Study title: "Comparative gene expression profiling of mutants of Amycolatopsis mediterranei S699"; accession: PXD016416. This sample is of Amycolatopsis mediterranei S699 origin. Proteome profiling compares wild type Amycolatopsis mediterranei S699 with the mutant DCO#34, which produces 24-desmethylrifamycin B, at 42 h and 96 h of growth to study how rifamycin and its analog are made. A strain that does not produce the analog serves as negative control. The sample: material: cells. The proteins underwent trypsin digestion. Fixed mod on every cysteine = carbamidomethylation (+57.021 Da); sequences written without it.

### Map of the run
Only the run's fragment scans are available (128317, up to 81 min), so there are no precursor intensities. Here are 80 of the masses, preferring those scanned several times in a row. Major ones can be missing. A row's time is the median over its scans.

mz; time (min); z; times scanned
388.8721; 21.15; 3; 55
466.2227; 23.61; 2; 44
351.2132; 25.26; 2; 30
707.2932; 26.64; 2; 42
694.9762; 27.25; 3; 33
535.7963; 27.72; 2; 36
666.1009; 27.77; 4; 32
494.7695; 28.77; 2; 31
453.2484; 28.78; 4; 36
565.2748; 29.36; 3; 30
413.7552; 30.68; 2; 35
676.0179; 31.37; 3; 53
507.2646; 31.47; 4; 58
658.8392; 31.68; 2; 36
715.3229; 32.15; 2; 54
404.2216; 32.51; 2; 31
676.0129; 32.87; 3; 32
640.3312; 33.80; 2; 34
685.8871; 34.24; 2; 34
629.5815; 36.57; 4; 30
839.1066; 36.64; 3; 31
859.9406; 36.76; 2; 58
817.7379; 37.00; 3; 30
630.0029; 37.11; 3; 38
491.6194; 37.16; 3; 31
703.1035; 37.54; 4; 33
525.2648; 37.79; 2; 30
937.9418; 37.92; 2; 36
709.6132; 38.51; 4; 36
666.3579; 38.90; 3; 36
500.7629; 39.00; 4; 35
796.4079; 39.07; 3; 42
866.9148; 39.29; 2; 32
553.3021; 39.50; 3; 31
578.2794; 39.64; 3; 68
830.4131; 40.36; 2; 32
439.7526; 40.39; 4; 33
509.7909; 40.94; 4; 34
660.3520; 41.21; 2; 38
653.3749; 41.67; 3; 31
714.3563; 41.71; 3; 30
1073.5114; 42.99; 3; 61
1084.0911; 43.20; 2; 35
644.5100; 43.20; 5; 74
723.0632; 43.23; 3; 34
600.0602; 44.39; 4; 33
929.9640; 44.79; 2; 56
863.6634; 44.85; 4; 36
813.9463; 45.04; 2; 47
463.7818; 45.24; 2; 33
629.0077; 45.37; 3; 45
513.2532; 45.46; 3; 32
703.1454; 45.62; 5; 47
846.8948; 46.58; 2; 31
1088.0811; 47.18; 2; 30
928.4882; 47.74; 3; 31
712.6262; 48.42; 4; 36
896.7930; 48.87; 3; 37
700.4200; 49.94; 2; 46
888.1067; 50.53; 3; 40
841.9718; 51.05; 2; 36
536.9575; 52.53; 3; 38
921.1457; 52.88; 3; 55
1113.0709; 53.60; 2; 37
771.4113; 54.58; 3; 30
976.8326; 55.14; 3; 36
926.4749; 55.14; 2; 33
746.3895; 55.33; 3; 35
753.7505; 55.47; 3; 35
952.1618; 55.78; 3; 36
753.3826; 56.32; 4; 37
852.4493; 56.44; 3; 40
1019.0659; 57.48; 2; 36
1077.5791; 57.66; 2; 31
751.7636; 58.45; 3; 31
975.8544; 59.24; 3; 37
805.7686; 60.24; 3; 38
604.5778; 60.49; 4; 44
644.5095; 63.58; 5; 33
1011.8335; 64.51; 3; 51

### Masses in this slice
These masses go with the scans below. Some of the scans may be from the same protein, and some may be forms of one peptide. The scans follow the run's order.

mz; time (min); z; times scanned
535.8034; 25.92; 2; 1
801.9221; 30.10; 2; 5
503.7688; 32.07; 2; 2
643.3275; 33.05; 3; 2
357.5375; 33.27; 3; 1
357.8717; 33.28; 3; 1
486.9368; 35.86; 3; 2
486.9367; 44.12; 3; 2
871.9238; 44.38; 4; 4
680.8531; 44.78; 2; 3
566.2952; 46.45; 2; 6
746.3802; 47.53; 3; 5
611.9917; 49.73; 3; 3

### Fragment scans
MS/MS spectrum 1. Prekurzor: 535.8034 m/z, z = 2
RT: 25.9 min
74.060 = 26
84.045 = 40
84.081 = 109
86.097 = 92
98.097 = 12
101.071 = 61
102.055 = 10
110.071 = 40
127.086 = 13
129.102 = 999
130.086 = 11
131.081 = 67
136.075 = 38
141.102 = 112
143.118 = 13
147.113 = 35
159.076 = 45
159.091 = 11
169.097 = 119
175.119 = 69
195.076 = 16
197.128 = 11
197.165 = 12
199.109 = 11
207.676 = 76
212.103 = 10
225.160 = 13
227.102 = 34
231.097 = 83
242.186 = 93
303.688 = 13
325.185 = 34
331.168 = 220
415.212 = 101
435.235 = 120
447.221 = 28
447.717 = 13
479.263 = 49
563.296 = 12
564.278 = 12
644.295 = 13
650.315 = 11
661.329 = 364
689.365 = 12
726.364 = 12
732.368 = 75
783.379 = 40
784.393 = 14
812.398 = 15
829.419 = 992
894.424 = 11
Leading candidate: LKPAPEPYR - very high
From: 2-haloacid dehalogenase (RAM_02275, A0A9R0NQX9)
Peak labels: 175.12 = y1 +R | 435.24 = y3 +PY | 564.28 = y4 +E | 661.33 = y5 +P | 331.17 = y5++ | 732.37 = y6 +A | 829.42 = y7 +P | 415.21 = y7++ | 479.26 = y8++ +K | 242.19 = b2 +LK | 812.40 = y7-NH3 | 225.16 = b2-NH3 | 197.13 = b4-NH3++ | 141.10 = internal PA-CO | 169.10 = internal PA | 199.11 = internal PE-CO | 227.10 = internal PE | 84.05 = E-H2O immonium | 84.08 = K-NH3 immonium | 86.10 = L/I immonium | 102.06 = E immonium | 136.08 = Y immonium

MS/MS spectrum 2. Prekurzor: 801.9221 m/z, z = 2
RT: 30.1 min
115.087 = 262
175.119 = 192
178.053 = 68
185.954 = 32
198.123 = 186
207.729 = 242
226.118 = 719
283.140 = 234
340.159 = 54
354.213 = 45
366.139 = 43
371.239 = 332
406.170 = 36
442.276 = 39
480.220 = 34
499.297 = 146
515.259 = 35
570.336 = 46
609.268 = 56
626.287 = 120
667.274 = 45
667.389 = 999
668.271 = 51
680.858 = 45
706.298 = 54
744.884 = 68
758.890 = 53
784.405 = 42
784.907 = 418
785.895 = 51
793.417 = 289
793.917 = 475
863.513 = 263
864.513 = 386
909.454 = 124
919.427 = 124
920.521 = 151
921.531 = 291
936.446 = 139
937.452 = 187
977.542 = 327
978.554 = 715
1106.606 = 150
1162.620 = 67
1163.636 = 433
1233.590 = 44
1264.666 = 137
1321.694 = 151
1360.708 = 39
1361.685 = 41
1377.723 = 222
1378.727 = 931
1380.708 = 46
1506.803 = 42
Leading candidate: unknown

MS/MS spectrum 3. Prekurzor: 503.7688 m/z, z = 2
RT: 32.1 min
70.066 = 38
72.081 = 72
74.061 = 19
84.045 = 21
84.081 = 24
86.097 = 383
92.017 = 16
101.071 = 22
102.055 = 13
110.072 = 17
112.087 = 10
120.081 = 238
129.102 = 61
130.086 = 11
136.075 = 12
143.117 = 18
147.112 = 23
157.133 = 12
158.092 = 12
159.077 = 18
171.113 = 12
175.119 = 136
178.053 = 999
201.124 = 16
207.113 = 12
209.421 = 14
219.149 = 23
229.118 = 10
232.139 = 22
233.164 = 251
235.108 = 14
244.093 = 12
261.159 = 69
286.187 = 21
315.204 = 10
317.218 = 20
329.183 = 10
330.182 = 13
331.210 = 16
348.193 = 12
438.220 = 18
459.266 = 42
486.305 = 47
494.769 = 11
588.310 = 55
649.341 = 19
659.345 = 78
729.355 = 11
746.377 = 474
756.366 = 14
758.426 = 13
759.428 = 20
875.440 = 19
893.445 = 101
Leading candidate: IFSAEQVGR - very high
From: 2-haloacid dehalogenase (RAM_02275, A0A9R0NQX9)
Peak labels: 175.12 = y1 +R | 232.14 = y2 +G | 331.21 = y3 +V | 459.27 = y4 +Q | 588.31 = y5 +E | 659.35 = y6 +A | 746.38 = y7 +S | 893.45 = y8 +F | 261.16 = b2 +IF | 348.19 = b3 +S | 158.09 = y1-NH3 | 729.36 = y7-NH3 | 875.44 = y8-H2O | 438.22 = y8-H2O++ | 233.16 = a2 | 159.08 = internal SA | 207.11 = internal FS-CO | 235.11 = internal FS | 72.08 = V immonium | 84.05 = E-H2O immonium | 86.10 = L/I immonium | 101.07 = Q immonium | 102.06 = E immonium | 112.09 = R-NH3 immonium | 120.08 = F immonium

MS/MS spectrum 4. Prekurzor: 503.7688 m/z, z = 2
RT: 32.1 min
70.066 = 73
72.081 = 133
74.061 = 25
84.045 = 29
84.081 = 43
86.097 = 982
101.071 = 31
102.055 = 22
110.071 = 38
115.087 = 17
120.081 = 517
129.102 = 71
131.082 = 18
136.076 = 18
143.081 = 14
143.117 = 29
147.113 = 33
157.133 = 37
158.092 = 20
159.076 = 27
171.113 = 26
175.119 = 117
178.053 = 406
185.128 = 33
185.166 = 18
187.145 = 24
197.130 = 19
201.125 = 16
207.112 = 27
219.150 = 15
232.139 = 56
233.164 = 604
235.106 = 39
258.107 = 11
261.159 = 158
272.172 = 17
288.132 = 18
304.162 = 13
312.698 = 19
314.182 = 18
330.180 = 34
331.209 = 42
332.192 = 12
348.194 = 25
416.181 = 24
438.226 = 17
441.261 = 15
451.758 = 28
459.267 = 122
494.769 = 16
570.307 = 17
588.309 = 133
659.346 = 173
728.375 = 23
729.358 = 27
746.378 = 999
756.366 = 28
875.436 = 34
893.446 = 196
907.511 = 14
Same precursor as scan 3 and at about the same time. Shared peaks include scan 3's y1, y2, y3, y4, y5, y6, y7 and y8.
Leading candidate: IFSAEQVGR - very high
From: 2-haloacid dehalogenase (RAM_02275, A0A9R0NQX9)
Peak labels: 175.12 = y1 +R | 232.14 = y2 +G | 331.21 = y3 +V | 459.27 = y4 +Q | 588.31 = y5 +E | 659.35 = y6 +A | 330.18 = y6++ | 746.38 = y7 +S | 893.45 = y8 +F | 261.16 = b2 +IF | 348.19 = b3 +S | 158.09 = y1-NH3 | 314.18 = y3-NH3 | 729.36 = y7-NH3 | 875.44 = y8-H2O | 438.23 = y8-H2O++ | 233.16 = a2 | 131.08 = internal SA-CO | 159.08 = internal SA | 207.11 = internal FS-CO | 235.11 = internal FS | 258.11 = internal EQ | 72.08 = V immonium | 84.05 = E-H2O immonium | 86.10 = L/I immonium | 101.07 = Q immonium | 102.06 = E immonium | 120.08 = F immonium

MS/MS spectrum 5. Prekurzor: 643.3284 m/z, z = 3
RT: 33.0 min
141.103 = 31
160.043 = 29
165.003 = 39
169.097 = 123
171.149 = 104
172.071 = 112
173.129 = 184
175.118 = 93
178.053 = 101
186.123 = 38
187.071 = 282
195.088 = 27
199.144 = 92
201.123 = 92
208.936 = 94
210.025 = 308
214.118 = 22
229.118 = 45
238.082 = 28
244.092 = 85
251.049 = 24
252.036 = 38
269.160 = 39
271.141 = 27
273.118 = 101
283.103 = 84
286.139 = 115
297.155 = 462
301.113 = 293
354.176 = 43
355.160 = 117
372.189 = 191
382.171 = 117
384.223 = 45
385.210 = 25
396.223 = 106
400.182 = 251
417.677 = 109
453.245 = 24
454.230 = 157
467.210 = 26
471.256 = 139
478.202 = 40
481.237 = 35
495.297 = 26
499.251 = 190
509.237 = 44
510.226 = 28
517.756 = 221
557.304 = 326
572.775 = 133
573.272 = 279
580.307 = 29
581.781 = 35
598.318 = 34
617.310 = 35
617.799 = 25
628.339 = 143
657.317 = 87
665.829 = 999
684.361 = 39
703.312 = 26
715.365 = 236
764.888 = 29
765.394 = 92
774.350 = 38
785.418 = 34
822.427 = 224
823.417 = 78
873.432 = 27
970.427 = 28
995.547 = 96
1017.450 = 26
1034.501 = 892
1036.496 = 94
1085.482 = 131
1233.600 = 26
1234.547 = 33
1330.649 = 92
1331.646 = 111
Leading candidate: GGGEVVVPAQPDGHAPGVER - very high
From: SteA-like C-terminal domain-containing protein (RAM_30880, A0A9R0UBB3)
Peak labels: 175.12 = y1 +R | 557.30 = y5 | 628.34 = y6 +A | 765.39 = y7 +H | 822.43 = y8 +G | 1034.50 = y10 +PD | 517.76 = y10++ | 581.78 = y11++ +Q | 1233.60 = y12 +A | 617.31 = y12++ | 1330.65 = y13 +P | 665.83 = y13++ | 715.37 = y14++ +V | 764.89 = y15++ +V | 172.07 = b3 +GGG | 301.11 = b4 +E | 400.18 = b5 +V | 499.25 = b6 +V | 598.32 = b7 +V | 509.24 = y10-NH3++ | 572.78 = y11-H2O++ | 573.27 = y11-NH3++ | 657.32 = y13-NH3++ | 283.10 = b4-H2O | 382.17 = b5-H2O | 481.24 = b6-H2O | 580.31 = b7-H2O | 273.12 = a4 | 372.19 = a5 | 471.26 = a6 | 141.10 = internal PA-CO | 169.10 = internal PA | 171.15 = internal VV-CO | 187.07 = internal GE | 195.09 = internal GH | 199.14 = internal VV | 201.12 = internal EV-CO | 229.12 = internal EV | 244.09 = internal GGE | 286.14 = internal GEV | 297.16 = internal PAQ | 385.21 = internal GEVV | 396.22 = internal VPAQ | 478.20 = internal PDGHA | 1331.65 = y13 M+1

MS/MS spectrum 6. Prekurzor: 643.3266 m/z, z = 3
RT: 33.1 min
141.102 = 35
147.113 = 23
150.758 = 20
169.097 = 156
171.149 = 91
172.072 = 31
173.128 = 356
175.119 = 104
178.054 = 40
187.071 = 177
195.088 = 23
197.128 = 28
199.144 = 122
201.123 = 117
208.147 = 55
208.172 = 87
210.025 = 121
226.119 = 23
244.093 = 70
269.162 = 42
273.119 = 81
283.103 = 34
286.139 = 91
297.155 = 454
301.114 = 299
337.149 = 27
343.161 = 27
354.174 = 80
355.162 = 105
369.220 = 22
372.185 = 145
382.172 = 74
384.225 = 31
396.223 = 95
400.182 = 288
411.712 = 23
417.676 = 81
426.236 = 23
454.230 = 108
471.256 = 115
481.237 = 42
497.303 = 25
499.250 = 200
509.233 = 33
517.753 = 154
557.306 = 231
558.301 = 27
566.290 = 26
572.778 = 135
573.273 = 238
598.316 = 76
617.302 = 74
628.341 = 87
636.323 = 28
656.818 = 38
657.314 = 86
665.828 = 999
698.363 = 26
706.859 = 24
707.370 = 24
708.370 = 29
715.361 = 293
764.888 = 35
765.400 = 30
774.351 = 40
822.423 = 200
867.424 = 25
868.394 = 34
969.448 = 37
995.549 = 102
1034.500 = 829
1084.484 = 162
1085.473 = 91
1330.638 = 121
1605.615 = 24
Same precursor as scan 5 and at about the same time. The peaks in common include that scan's y7, y8, y10, y10++, y12++, y13, y13++ and y14++.
Leading candidate: GGGEVVVPAQPDGHAPGVER - very high
From: SteA-like C-terminal domain-containing protein (RAM_30880, A0A9R0UBB3)
Peak labels: 175.12 = y1 +R | 557.31 = y5 | 628.34 = y6 +A | 765.40 = y7 +H | 822.42 = y8 +G | 411.71 = y8++ | 1034.50 = y10 +PD | 517.75 = y10++ | 617.30 = y12++ +AQ | 1330.64 = y13 +P | 665.83 = y13++ | 715.36 = y14++ +V | 172.07 = b3 +GGG | 301.11 = b4 +E | 400.18 = b5 +V | 499.25 = b6 +V | 598.32 = b7 +V | 572.78 = y11-H2O++ | 573.27 = y11-NH3++ | 656.82 = y13-H2O++ | 657.31 = y13-NH3++ | 283.10 = b4-H2O | 382.17 = b5-H2O | 481.24 = b6-H2O | 273.12 = a4 | 372.19 = a5 | 471.26 = a6 | 141.10 = internal PA-CO | 169.10 = internal PA | 171.15 = internal VV-CO | 187.07 = internal GE | 195.09 = internal GH | 197.13 = internal VP | 199.14 = internal VV | 226.12 = internal QP | 244.09 = internal GGE | 286.14 = internal GEV | 297.16 = internal PAQ | 343.16 = internal GGEV | 396.22 = internal VPAQ | 509.23 = internal PAQPD

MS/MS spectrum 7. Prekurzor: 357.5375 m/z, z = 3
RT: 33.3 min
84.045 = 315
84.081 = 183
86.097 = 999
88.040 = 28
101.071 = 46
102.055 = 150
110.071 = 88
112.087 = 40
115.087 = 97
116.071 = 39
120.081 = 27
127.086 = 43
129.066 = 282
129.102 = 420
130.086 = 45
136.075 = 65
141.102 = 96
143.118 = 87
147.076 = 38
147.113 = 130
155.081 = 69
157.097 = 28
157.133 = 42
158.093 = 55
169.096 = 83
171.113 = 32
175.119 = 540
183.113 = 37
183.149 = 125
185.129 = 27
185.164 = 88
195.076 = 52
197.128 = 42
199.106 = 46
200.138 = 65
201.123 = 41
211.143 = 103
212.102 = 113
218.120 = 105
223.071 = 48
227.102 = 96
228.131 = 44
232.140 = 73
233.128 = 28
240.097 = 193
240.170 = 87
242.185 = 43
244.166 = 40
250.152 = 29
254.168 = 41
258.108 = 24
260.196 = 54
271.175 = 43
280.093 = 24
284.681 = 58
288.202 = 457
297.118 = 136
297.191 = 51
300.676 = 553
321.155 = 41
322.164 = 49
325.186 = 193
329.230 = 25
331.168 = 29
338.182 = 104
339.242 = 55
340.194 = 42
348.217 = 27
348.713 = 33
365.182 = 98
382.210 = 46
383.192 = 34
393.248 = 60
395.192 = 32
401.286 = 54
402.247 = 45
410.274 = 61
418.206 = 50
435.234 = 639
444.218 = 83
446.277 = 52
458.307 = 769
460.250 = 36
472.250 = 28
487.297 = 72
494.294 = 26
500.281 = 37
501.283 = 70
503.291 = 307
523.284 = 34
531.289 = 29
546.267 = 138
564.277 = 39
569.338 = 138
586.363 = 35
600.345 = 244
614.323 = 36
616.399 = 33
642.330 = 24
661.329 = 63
The same neutral mass as scan 1, at another charge, but 7 min later. Recurring here: that scan's b2, y1, y3, y4, y5 and y5++.
Leading candidate: LKPAPEPYR - very high
From: 2-haloacid dehalogenase (RAM_02275, A0A9R0NQX9)
Peak labels: 175.12 = y1 +R | 338.18 = y2 +Y | 435.23 = y3 +P | 218.12 = y3++ | 564.28 = y4 +E | 661.33 = y5 +P | 331.17 = y5++ | 242.19 = b2 +LK | 339.24 = b3 +P | 410.27 = b4 +A | 254.17 = b5++ +P | 158.09 = y1-NH3 | 321.16 = y2-NH3 | 418.21 = y3-NH3 | 546.27 = y4-H2O | 322.16 = y5-H2O++ | 393.25 = b4-NH3 | 197.13 = b4-NH3++ | 297.19 = internal KPA | 395.19 = internal PAPE | 84.05 = E-H2O immonium | 84.08 = K-NH3 immonium | 86.10 = L/I immonium | 102.06 = E immonium | 112.09 = R-NH3 immonium | 136.08 = Y immonium

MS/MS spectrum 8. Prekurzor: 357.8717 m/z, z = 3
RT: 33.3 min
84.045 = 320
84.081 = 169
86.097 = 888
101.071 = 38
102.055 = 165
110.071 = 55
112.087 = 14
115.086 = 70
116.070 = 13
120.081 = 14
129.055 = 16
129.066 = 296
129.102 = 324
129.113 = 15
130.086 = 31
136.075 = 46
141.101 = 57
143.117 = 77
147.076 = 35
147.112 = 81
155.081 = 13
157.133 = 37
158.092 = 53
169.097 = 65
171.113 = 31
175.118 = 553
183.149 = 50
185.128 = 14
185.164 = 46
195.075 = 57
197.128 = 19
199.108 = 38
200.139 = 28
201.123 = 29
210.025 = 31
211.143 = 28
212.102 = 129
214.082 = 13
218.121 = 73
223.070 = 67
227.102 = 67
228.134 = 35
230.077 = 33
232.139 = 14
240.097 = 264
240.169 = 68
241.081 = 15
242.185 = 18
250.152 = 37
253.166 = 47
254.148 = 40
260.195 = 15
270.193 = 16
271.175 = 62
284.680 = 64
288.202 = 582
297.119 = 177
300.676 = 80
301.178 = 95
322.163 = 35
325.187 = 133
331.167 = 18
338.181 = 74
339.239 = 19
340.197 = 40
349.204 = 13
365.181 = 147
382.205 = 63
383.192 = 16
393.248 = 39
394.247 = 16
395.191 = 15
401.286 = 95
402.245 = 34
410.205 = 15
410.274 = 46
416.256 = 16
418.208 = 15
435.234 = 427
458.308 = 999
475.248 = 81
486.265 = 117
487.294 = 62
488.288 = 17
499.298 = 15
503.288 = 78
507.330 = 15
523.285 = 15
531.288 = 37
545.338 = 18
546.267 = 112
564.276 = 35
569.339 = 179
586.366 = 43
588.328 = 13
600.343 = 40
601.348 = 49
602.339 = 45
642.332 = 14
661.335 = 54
Leading candidate: LKPAPEPYR picked at isotope +1 - very high
From: 2-haloacid dehalogenase (RAM_02275, A0A9R0NQX9)
Peak labels: 175.12 = y1 +R | 338.18 = y2 +Y | 435.23 = y3 +P | 218.12 = y3++ | 564.28 = y4 +E | 661.34 = y5 +P | 331.17 = y5++ | 242.19 = b2 +LK | 339.24 = b3 +P | 410.27 = b4 +A | 507.33 = b5 +P | 158.09 = y1-NH3 | 418.21 = y3-NH3 | 546.27 = y4-H2O | 322.16 = y5-H2O++ | 393.25 = b4-NH3 | 197.13 = b4-NH3++ | 394.25 = internal KPAP | 395.19 = internal PAPE | 84.05 = E-H2O immonium | 84.08 = K-NH3 immonium | 86.10 = L/I immonium | 102.06 = E immonium | 112.09 = R-NH3 immonium | 129.11 = R immonium | 136.08 = Y immonium

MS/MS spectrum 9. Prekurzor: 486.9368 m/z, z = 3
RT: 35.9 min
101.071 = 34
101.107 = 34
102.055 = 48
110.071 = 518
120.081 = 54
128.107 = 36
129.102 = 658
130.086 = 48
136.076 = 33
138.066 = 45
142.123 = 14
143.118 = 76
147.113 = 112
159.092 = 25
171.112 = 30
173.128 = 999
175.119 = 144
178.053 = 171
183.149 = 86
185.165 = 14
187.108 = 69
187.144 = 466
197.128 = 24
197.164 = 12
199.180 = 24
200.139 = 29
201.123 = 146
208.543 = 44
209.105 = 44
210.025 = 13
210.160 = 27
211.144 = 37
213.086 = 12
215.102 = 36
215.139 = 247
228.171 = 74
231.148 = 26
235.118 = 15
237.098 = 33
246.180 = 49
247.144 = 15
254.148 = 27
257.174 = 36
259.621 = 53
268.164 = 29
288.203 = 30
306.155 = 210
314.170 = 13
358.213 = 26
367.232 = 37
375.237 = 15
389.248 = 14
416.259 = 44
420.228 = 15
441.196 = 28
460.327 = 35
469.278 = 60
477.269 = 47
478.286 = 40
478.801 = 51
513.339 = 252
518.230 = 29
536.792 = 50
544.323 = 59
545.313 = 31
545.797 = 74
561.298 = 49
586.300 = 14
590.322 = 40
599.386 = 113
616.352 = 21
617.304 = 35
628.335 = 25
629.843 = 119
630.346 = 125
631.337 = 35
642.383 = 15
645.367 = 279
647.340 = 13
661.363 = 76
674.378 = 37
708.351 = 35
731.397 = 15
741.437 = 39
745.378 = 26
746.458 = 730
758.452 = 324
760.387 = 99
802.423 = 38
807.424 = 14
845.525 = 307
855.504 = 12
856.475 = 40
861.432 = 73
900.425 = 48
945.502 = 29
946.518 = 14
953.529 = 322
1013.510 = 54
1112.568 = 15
Leading candidate: SLPAHPDVEPGLVK - very high
From: 2-haloacid dehalogenase (RAM_02275, A0A9R0NQX9)
Peak labels: 147.11 = y1 +K | 246.18 = y2 +V | 513.34 = y5 +PGL | 257.17 = y5++ | 642.38 = y6 +E | 856.48 = y8 +DV | 953.53 = y9 +P | 477.27 = y9++ | 545.80 = y10++ +H | 629.84 = y12++ +PA | 201.12 = b2 +SL | 129.10 = y1-H2O | 130.09 = y1-NH3 | 228.17 = y2-H2O | 420.23 = y8-NH3++ | 536.79 = y10-H2O++ | 173.13 = a2 | 268.16 = internal PGL | 306.16 = internal PAH | 367.23 = internal PGLV | 441.20 = internal PDVE | 617.30 = internal PAHPDV | 101.11 = K immonium | 102.06 = E immonium | 110.07 = H immonium | 630.35 = y12++ M+1
Probable second peptide in the scan: TLITQQLR [z=2] - 175.12 = y1 | 215.14 = b2 | 288.20 = y2 | 416.26 = y3 | 544.32 = y4 | 645.37 = y5 | 758.45 = y6

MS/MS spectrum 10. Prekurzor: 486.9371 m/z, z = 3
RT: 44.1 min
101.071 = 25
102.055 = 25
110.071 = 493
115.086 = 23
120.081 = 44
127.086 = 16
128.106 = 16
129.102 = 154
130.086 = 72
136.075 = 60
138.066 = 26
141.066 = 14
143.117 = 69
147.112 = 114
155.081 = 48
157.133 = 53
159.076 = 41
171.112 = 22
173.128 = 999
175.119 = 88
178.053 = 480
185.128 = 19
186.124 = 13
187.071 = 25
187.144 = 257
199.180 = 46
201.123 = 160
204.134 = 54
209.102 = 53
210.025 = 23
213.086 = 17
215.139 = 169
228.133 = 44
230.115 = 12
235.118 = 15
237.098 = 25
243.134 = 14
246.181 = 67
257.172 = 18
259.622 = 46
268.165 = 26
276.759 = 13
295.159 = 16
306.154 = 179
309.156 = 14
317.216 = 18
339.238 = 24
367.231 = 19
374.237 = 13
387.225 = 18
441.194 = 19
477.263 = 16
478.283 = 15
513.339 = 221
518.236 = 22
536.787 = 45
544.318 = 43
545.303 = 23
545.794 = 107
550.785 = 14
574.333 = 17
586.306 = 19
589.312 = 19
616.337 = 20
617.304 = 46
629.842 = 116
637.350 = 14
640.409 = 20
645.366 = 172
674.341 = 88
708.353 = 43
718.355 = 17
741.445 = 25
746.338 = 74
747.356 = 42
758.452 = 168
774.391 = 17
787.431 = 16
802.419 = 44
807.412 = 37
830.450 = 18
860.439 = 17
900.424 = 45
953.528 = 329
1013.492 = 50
Same precursor as scan 9, but 8 min later. The peaks in common include that scan's y1, y2, y5, y5++, y9, y9++, y10++ and y12++.
Leading candidate: SLPAHPDVEPGLVK - very high
From: 2-haloacid dehalogenase (RAM_02275, A0A9R0NQX9)
Peak labels: 147.11 = y1 +K | 246.18 = y2 +V | 513.34 = y5 +PGL | 257.17 = y5++ | 741.45 = y7 +VE | 953.53 = y9 +PD | 477.26 = y9++ | 545.79 = y10++ +H | 629.84 = y12++ +PA | 201.12 = b2 +SL | 718.36 = b7 | 129.10 = y1-H2O | 130.09 = y1-NH3 | 536.79 = y10-H2O++ | 173.13 = a2 | 127.09 = internal PG-CO | 143.12 = internal GL-CO | 155.08 = internal PG | 171.11 = internal GL | 209.10 = internal AH | 213.09 = internal PD | 235.12 = internal HP | 268.17 = internal PGL | 306.15 = internal PAH | 367.23 = internal PGLV | 441.19 = internal PDVE | 518.24 = internal PAHPD | 617.30 = internal PAHPDV | 102.06 = E immonium | 110.07 = H immonium

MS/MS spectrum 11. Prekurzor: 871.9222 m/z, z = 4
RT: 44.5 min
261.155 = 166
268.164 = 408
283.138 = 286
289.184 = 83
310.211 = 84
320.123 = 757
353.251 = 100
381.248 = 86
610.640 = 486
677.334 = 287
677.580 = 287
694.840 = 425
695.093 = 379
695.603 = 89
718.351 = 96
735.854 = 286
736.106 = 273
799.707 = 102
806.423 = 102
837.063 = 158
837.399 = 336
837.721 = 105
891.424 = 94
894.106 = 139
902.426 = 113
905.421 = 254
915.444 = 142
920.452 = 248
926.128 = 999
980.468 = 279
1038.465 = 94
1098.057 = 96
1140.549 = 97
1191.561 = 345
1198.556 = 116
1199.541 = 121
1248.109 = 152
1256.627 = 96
Leading candidate: no confident match

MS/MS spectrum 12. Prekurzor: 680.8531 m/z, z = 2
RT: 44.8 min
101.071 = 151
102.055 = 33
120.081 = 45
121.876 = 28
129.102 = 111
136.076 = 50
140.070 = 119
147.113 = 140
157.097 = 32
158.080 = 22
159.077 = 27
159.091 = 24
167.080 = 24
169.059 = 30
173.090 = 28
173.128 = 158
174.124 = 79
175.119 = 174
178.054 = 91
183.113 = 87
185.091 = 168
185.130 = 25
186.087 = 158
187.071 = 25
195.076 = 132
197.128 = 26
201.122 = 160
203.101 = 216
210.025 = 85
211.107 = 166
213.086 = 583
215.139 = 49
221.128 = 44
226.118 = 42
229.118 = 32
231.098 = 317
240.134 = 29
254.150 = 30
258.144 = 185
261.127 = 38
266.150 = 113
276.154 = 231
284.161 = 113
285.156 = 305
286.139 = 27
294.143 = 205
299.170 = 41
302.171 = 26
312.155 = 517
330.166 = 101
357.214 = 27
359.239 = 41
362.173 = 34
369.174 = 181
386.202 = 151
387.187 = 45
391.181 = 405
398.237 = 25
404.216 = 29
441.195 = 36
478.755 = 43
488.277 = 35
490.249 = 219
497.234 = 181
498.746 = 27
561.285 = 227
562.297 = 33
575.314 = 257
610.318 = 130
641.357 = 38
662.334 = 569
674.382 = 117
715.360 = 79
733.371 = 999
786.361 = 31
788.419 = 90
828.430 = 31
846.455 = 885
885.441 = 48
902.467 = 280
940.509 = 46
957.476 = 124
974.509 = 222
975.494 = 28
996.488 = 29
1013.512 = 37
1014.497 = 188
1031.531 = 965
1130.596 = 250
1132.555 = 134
Leading candidate: ETVGQLATAVDEK - very high
From: Acyl carrier protein (RAM_17785, A0A9R0U8V8)
Peak labels: 147.11 = y1 +K | 276.15 = y2 +E | 391.18 = y3 +D | 490.25 = y4 +V | 561.29 = y5 +A | 662.33 = y6 +T | 733.37 = y7 +A | 846.46 = y8 +L | 974.51 = y9 +Q | 1031.53 = y10 +G | 1130.60 = y11 +V | 231.10 = b2 +ET | 330.17 = b3 +V | 387.19 = b4 +G | 129.10 = y1-H2O | 258.14 = y2-H2O | 715.36 = y7-H2O | 957.48 = y9-NH3 | 478.76 = y9-H2O++ | 1013.51 = y10-H2O | 1014.50 = y10-NH3 | 213.09 = b2-H2O | 312.16 = b3-H2O | 369.17 = b4-H2O | 497.23 = b5-H2O | 610.32 = b6-H2O | 102.06 = a1 | 203.10 = a2 | 302.17 = a3 | 157.10 = internal VG | 173.09 = internal AT | 173.13 = internal TV-CO | 183.11 = internal TV-H2O | 185.13 = internal LA | 186.09 = internal GQ | 201.12 = internal TV | 285.16 = internal VGQ | 286.14 = internal AVD | 299.17 = internal GQL | 357.21 = internal LATA | 386.20 = internal TVGQ | 398.24 = internal VGQL | 101.07 = Q immonium

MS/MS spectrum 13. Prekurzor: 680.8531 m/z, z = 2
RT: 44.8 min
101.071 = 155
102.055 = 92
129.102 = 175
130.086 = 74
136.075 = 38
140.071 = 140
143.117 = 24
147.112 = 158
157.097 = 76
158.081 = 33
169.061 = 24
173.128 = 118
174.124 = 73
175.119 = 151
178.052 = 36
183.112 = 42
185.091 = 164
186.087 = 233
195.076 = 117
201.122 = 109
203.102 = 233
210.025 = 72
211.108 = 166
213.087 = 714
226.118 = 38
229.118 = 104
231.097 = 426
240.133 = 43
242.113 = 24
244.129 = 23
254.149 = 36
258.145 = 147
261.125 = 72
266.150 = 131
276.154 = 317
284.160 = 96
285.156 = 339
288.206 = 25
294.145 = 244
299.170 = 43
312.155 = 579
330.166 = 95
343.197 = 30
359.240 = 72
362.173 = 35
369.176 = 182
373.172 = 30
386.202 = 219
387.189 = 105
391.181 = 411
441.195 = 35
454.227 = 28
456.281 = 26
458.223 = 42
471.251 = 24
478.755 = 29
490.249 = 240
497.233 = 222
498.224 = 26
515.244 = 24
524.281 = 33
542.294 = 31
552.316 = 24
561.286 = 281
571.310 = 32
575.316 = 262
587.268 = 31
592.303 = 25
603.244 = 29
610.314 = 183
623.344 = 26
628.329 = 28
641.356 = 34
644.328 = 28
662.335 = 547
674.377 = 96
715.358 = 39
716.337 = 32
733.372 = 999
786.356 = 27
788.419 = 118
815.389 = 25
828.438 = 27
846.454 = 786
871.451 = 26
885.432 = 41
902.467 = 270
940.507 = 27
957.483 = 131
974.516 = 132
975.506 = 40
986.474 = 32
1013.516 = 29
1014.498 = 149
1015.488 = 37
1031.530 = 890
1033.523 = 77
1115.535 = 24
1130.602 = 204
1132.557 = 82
Same precursor as scan 12 and at about the same time. Shared peaks include that scan's y4, y5, y6, y7, y8, y9, y10 and y11.
Leading candidate: ETVGQLATAVDEK - very high
From: Acyl carrier protein (RAM_17785, A0A9R0U8V8)
Peak labels: 147.11 = y1 +K | 276.15 = y2 +E | 391.18 = y3 +D | 490.25 = y4 +V | 561.29 = y5 +A | 662.34 = y6 +T | 733.37 = y7 +A | 846.45 = y8 +L | 974.52 = y9 +Q | 1031.53 = y10 +G | 1130.60 = y11 +V | 231.10 = b2 +ET | 330.17 = b3 +V | 387.19 = b4 +G | 515.24 = b5 +Q | 628.33 = b6 +L | 871.45 = b9 +ATA | 129.10 = y1-H2O | 130.09 = y1-NH3 | 258.15 = y2-H2O | 373.17 = y3-H2O | 644.33 = y6-H2O | 715.36 = y7-H2O | 716.34 = y7-NH3 | 828.44 = y8-H2O | 957.48 = y9-NH3 | 478.76 = y9-H2O++ | 1013.52 = y10-H2O | 1014.50 = y10-NH3 | 213.09 = b2-H2O | 312.16 = b3-H2O | 369.18 = b4-H2O | 497.23 = b5-H2O | 610.31 = b6-H2O | 102.06 = a1 | 203.10 = a2 | 157.10 = internal VG | 173.13 = internal TV-CO | 183.11 = internal TV-H2O | 186.09 = internal GQ | 201.12 = internal TV | 226.12 = internal ATA-H2O | 244.13 = internal ATA | 285.16 = internal VGQ | 299.17 = internal GQL | 343.20 = internal ATAV | 386.20 = internal TVGQ | 101.07 = Q immonium

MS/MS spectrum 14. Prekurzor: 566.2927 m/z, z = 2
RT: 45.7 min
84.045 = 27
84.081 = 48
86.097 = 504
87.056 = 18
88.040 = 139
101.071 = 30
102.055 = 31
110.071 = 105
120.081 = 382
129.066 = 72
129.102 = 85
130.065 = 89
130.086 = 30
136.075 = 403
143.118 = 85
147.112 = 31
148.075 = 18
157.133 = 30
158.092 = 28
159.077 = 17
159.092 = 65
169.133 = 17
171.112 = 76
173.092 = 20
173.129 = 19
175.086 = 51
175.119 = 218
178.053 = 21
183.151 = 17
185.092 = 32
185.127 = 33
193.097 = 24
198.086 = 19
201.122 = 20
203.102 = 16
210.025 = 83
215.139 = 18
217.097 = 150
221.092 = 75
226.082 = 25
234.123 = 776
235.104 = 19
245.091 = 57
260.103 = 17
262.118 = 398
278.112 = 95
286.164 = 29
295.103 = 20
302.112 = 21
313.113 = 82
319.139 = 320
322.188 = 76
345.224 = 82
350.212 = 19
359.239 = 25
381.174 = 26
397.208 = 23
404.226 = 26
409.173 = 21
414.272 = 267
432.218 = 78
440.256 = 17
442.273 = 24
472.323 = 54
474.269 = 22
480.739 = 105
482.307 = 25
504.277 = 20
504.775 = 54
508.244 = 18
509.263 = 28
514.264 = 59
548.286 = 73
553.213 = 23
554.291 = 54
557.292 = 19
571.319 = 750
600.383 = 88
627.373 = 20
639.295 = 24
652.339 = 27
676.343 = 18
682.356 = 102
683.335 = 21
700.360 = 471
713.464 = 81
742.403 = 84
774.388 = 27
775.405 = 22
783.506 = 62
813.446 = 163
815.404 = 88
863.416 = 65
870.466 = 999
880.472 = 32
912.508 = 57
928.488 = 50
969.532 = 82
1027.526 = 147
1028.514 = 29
Leading candidate: NFGIEPEAVR - very high
From: Acyl carrier protein (RAM_17785, A0A9R0U8V8)
Peak labels: 175.12 = y1 +R | 345.22 = y3 +AV | 474.27 = y4 +E | 571.32 = y5 +P | 286.16 = y5++ | 700.36 = y6 +E | 813.45 = y7 +I | 870.47 = y8 +G | 262.12 = b2 +NF | 319.14 = b3 +G | 432.22 = b4 +I | 158.09 = y1-NH3 | 554.29 = y5-NH3 | 682.36 = y6-H2O | 683.34 = y6-NH3 | 245.09 = b2-NH3 | 302.11 = b3-NH3 | 87.06 = a1 | 234.12 = a2 | 404.23 = a4 | 557.29 = precursor-H2O++ | 143.12 = internal GI-CO | 171.11 = internal GI | 397.21 = internal GIEP | 84.05 = E-H2O immonium | 86.10 = L/I immonium | 102.06 = E immonium | 120.08 = F immonium
Probable second peptide in the scan: YGGLDNVPGIK [z=2] - 147.11 = y1 | 221.09 = b2 | 278.11 = b3 | 414.27 = y4 | 742.40 = y7 | 912.51 = y9 | 969.53 = y10

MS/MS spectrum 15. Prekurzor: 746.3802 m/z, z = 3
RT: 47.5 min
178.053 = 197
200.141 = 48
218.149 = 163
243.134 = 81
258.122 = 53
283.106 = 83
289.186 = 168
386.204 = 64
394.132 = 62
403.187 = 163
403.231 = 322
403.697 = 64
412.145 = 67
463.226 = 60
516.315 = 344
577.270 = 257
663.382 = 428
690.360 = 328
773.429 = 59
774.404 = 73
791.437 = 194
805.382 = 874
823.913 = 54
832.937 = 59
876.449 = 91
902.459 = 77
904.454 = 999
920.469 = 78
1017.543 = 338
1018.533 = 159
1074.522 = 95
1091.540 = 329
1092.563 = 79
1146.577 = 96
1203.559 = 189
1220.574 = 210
Leading candidate: unknown

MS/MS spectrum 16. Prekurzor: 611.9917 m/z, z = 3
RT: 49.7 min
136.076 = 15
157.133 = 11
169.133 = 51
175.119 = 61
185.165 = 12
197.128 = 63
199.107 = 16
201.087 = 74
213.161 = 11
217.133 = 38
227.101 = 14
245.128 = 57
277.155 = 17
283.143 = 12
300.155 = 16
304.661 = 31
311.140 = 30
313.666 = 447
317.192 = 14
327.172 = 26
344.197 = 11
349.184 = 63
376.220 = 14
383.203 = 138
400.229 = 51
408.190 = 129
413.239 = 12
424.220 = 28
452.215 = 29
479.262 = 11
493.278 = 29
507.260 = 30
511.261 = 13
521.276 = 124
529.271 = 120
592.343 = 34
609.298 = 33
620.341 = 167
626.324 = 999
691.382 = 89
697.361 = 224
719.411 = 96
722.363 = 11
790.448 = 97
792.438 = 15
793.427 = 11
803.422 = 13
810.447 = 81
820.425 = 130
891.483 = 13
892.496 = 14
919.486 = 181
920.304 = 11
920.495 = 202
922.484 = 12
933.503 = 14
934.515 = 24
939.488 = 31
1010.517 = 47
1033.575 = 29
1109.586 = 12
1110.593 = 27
Leading candidate: no reliable match

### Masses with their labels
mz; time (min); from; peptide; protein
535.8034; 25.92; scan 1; LKPAPEPYR; 2-haloacid dehalogenase (A0A9R0NQX9)
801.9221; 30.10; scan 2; unlabelled; -
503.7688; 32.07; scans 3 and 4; IFSAEQVGR; 2-haloacid dehalogenase (A0A9R0NQX9)
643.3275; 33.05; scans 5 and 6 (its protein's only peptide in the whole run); GGGEVVVPAQPDGHAPGVER; SteA-like C-terminal domain-containing protein (A0A9R0UBB3) (rests on one peptide)
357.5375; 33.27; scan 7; LKPAPEPYR; 2-haloacid dehalogenase (A0A9R0NQX9)
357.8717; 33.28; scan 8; LKPAPEPYR picked at isotope +1; 2-haloacid dehalogenase (A0A9R0NQX9)
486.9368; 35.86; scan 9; SLPAHPDVEPGLVK; 2-haloacid dehalogenase (A0A9R0NQX9)
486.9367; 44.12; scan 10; SLPAHPDVEPGLVK; 2-haloacid dehalogenase (A0A9R0NQX9)
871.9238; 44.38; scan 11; unlabelled; -
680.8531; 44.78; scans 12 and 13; ETVGQLATAVDEK; Acyl carrier protein (A0A9R0U8V8)
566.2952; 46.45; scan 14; NFGIEPEAVR; Acyl carrier protein (A0A9R0U8V8)
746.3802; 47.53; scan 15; unlabelled; -
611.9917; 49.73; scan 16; unlabelled; -

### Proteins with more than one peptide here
- Scans 1, 3, 4, 7, 8, 9 and 10: 3 peptides of 2-haloacid dehalogenase (RAM_02275, A0A9R0NQX9). These scans cover residues 80-93 and 128-145 of its 207 residues.
- Scans 12, 13 and 14: 2 peptides of Acyl carrier protein (RAM_17785, A0A9R0U8V8). These scans cover residues 20-29 and 68-80 of its 83 residues.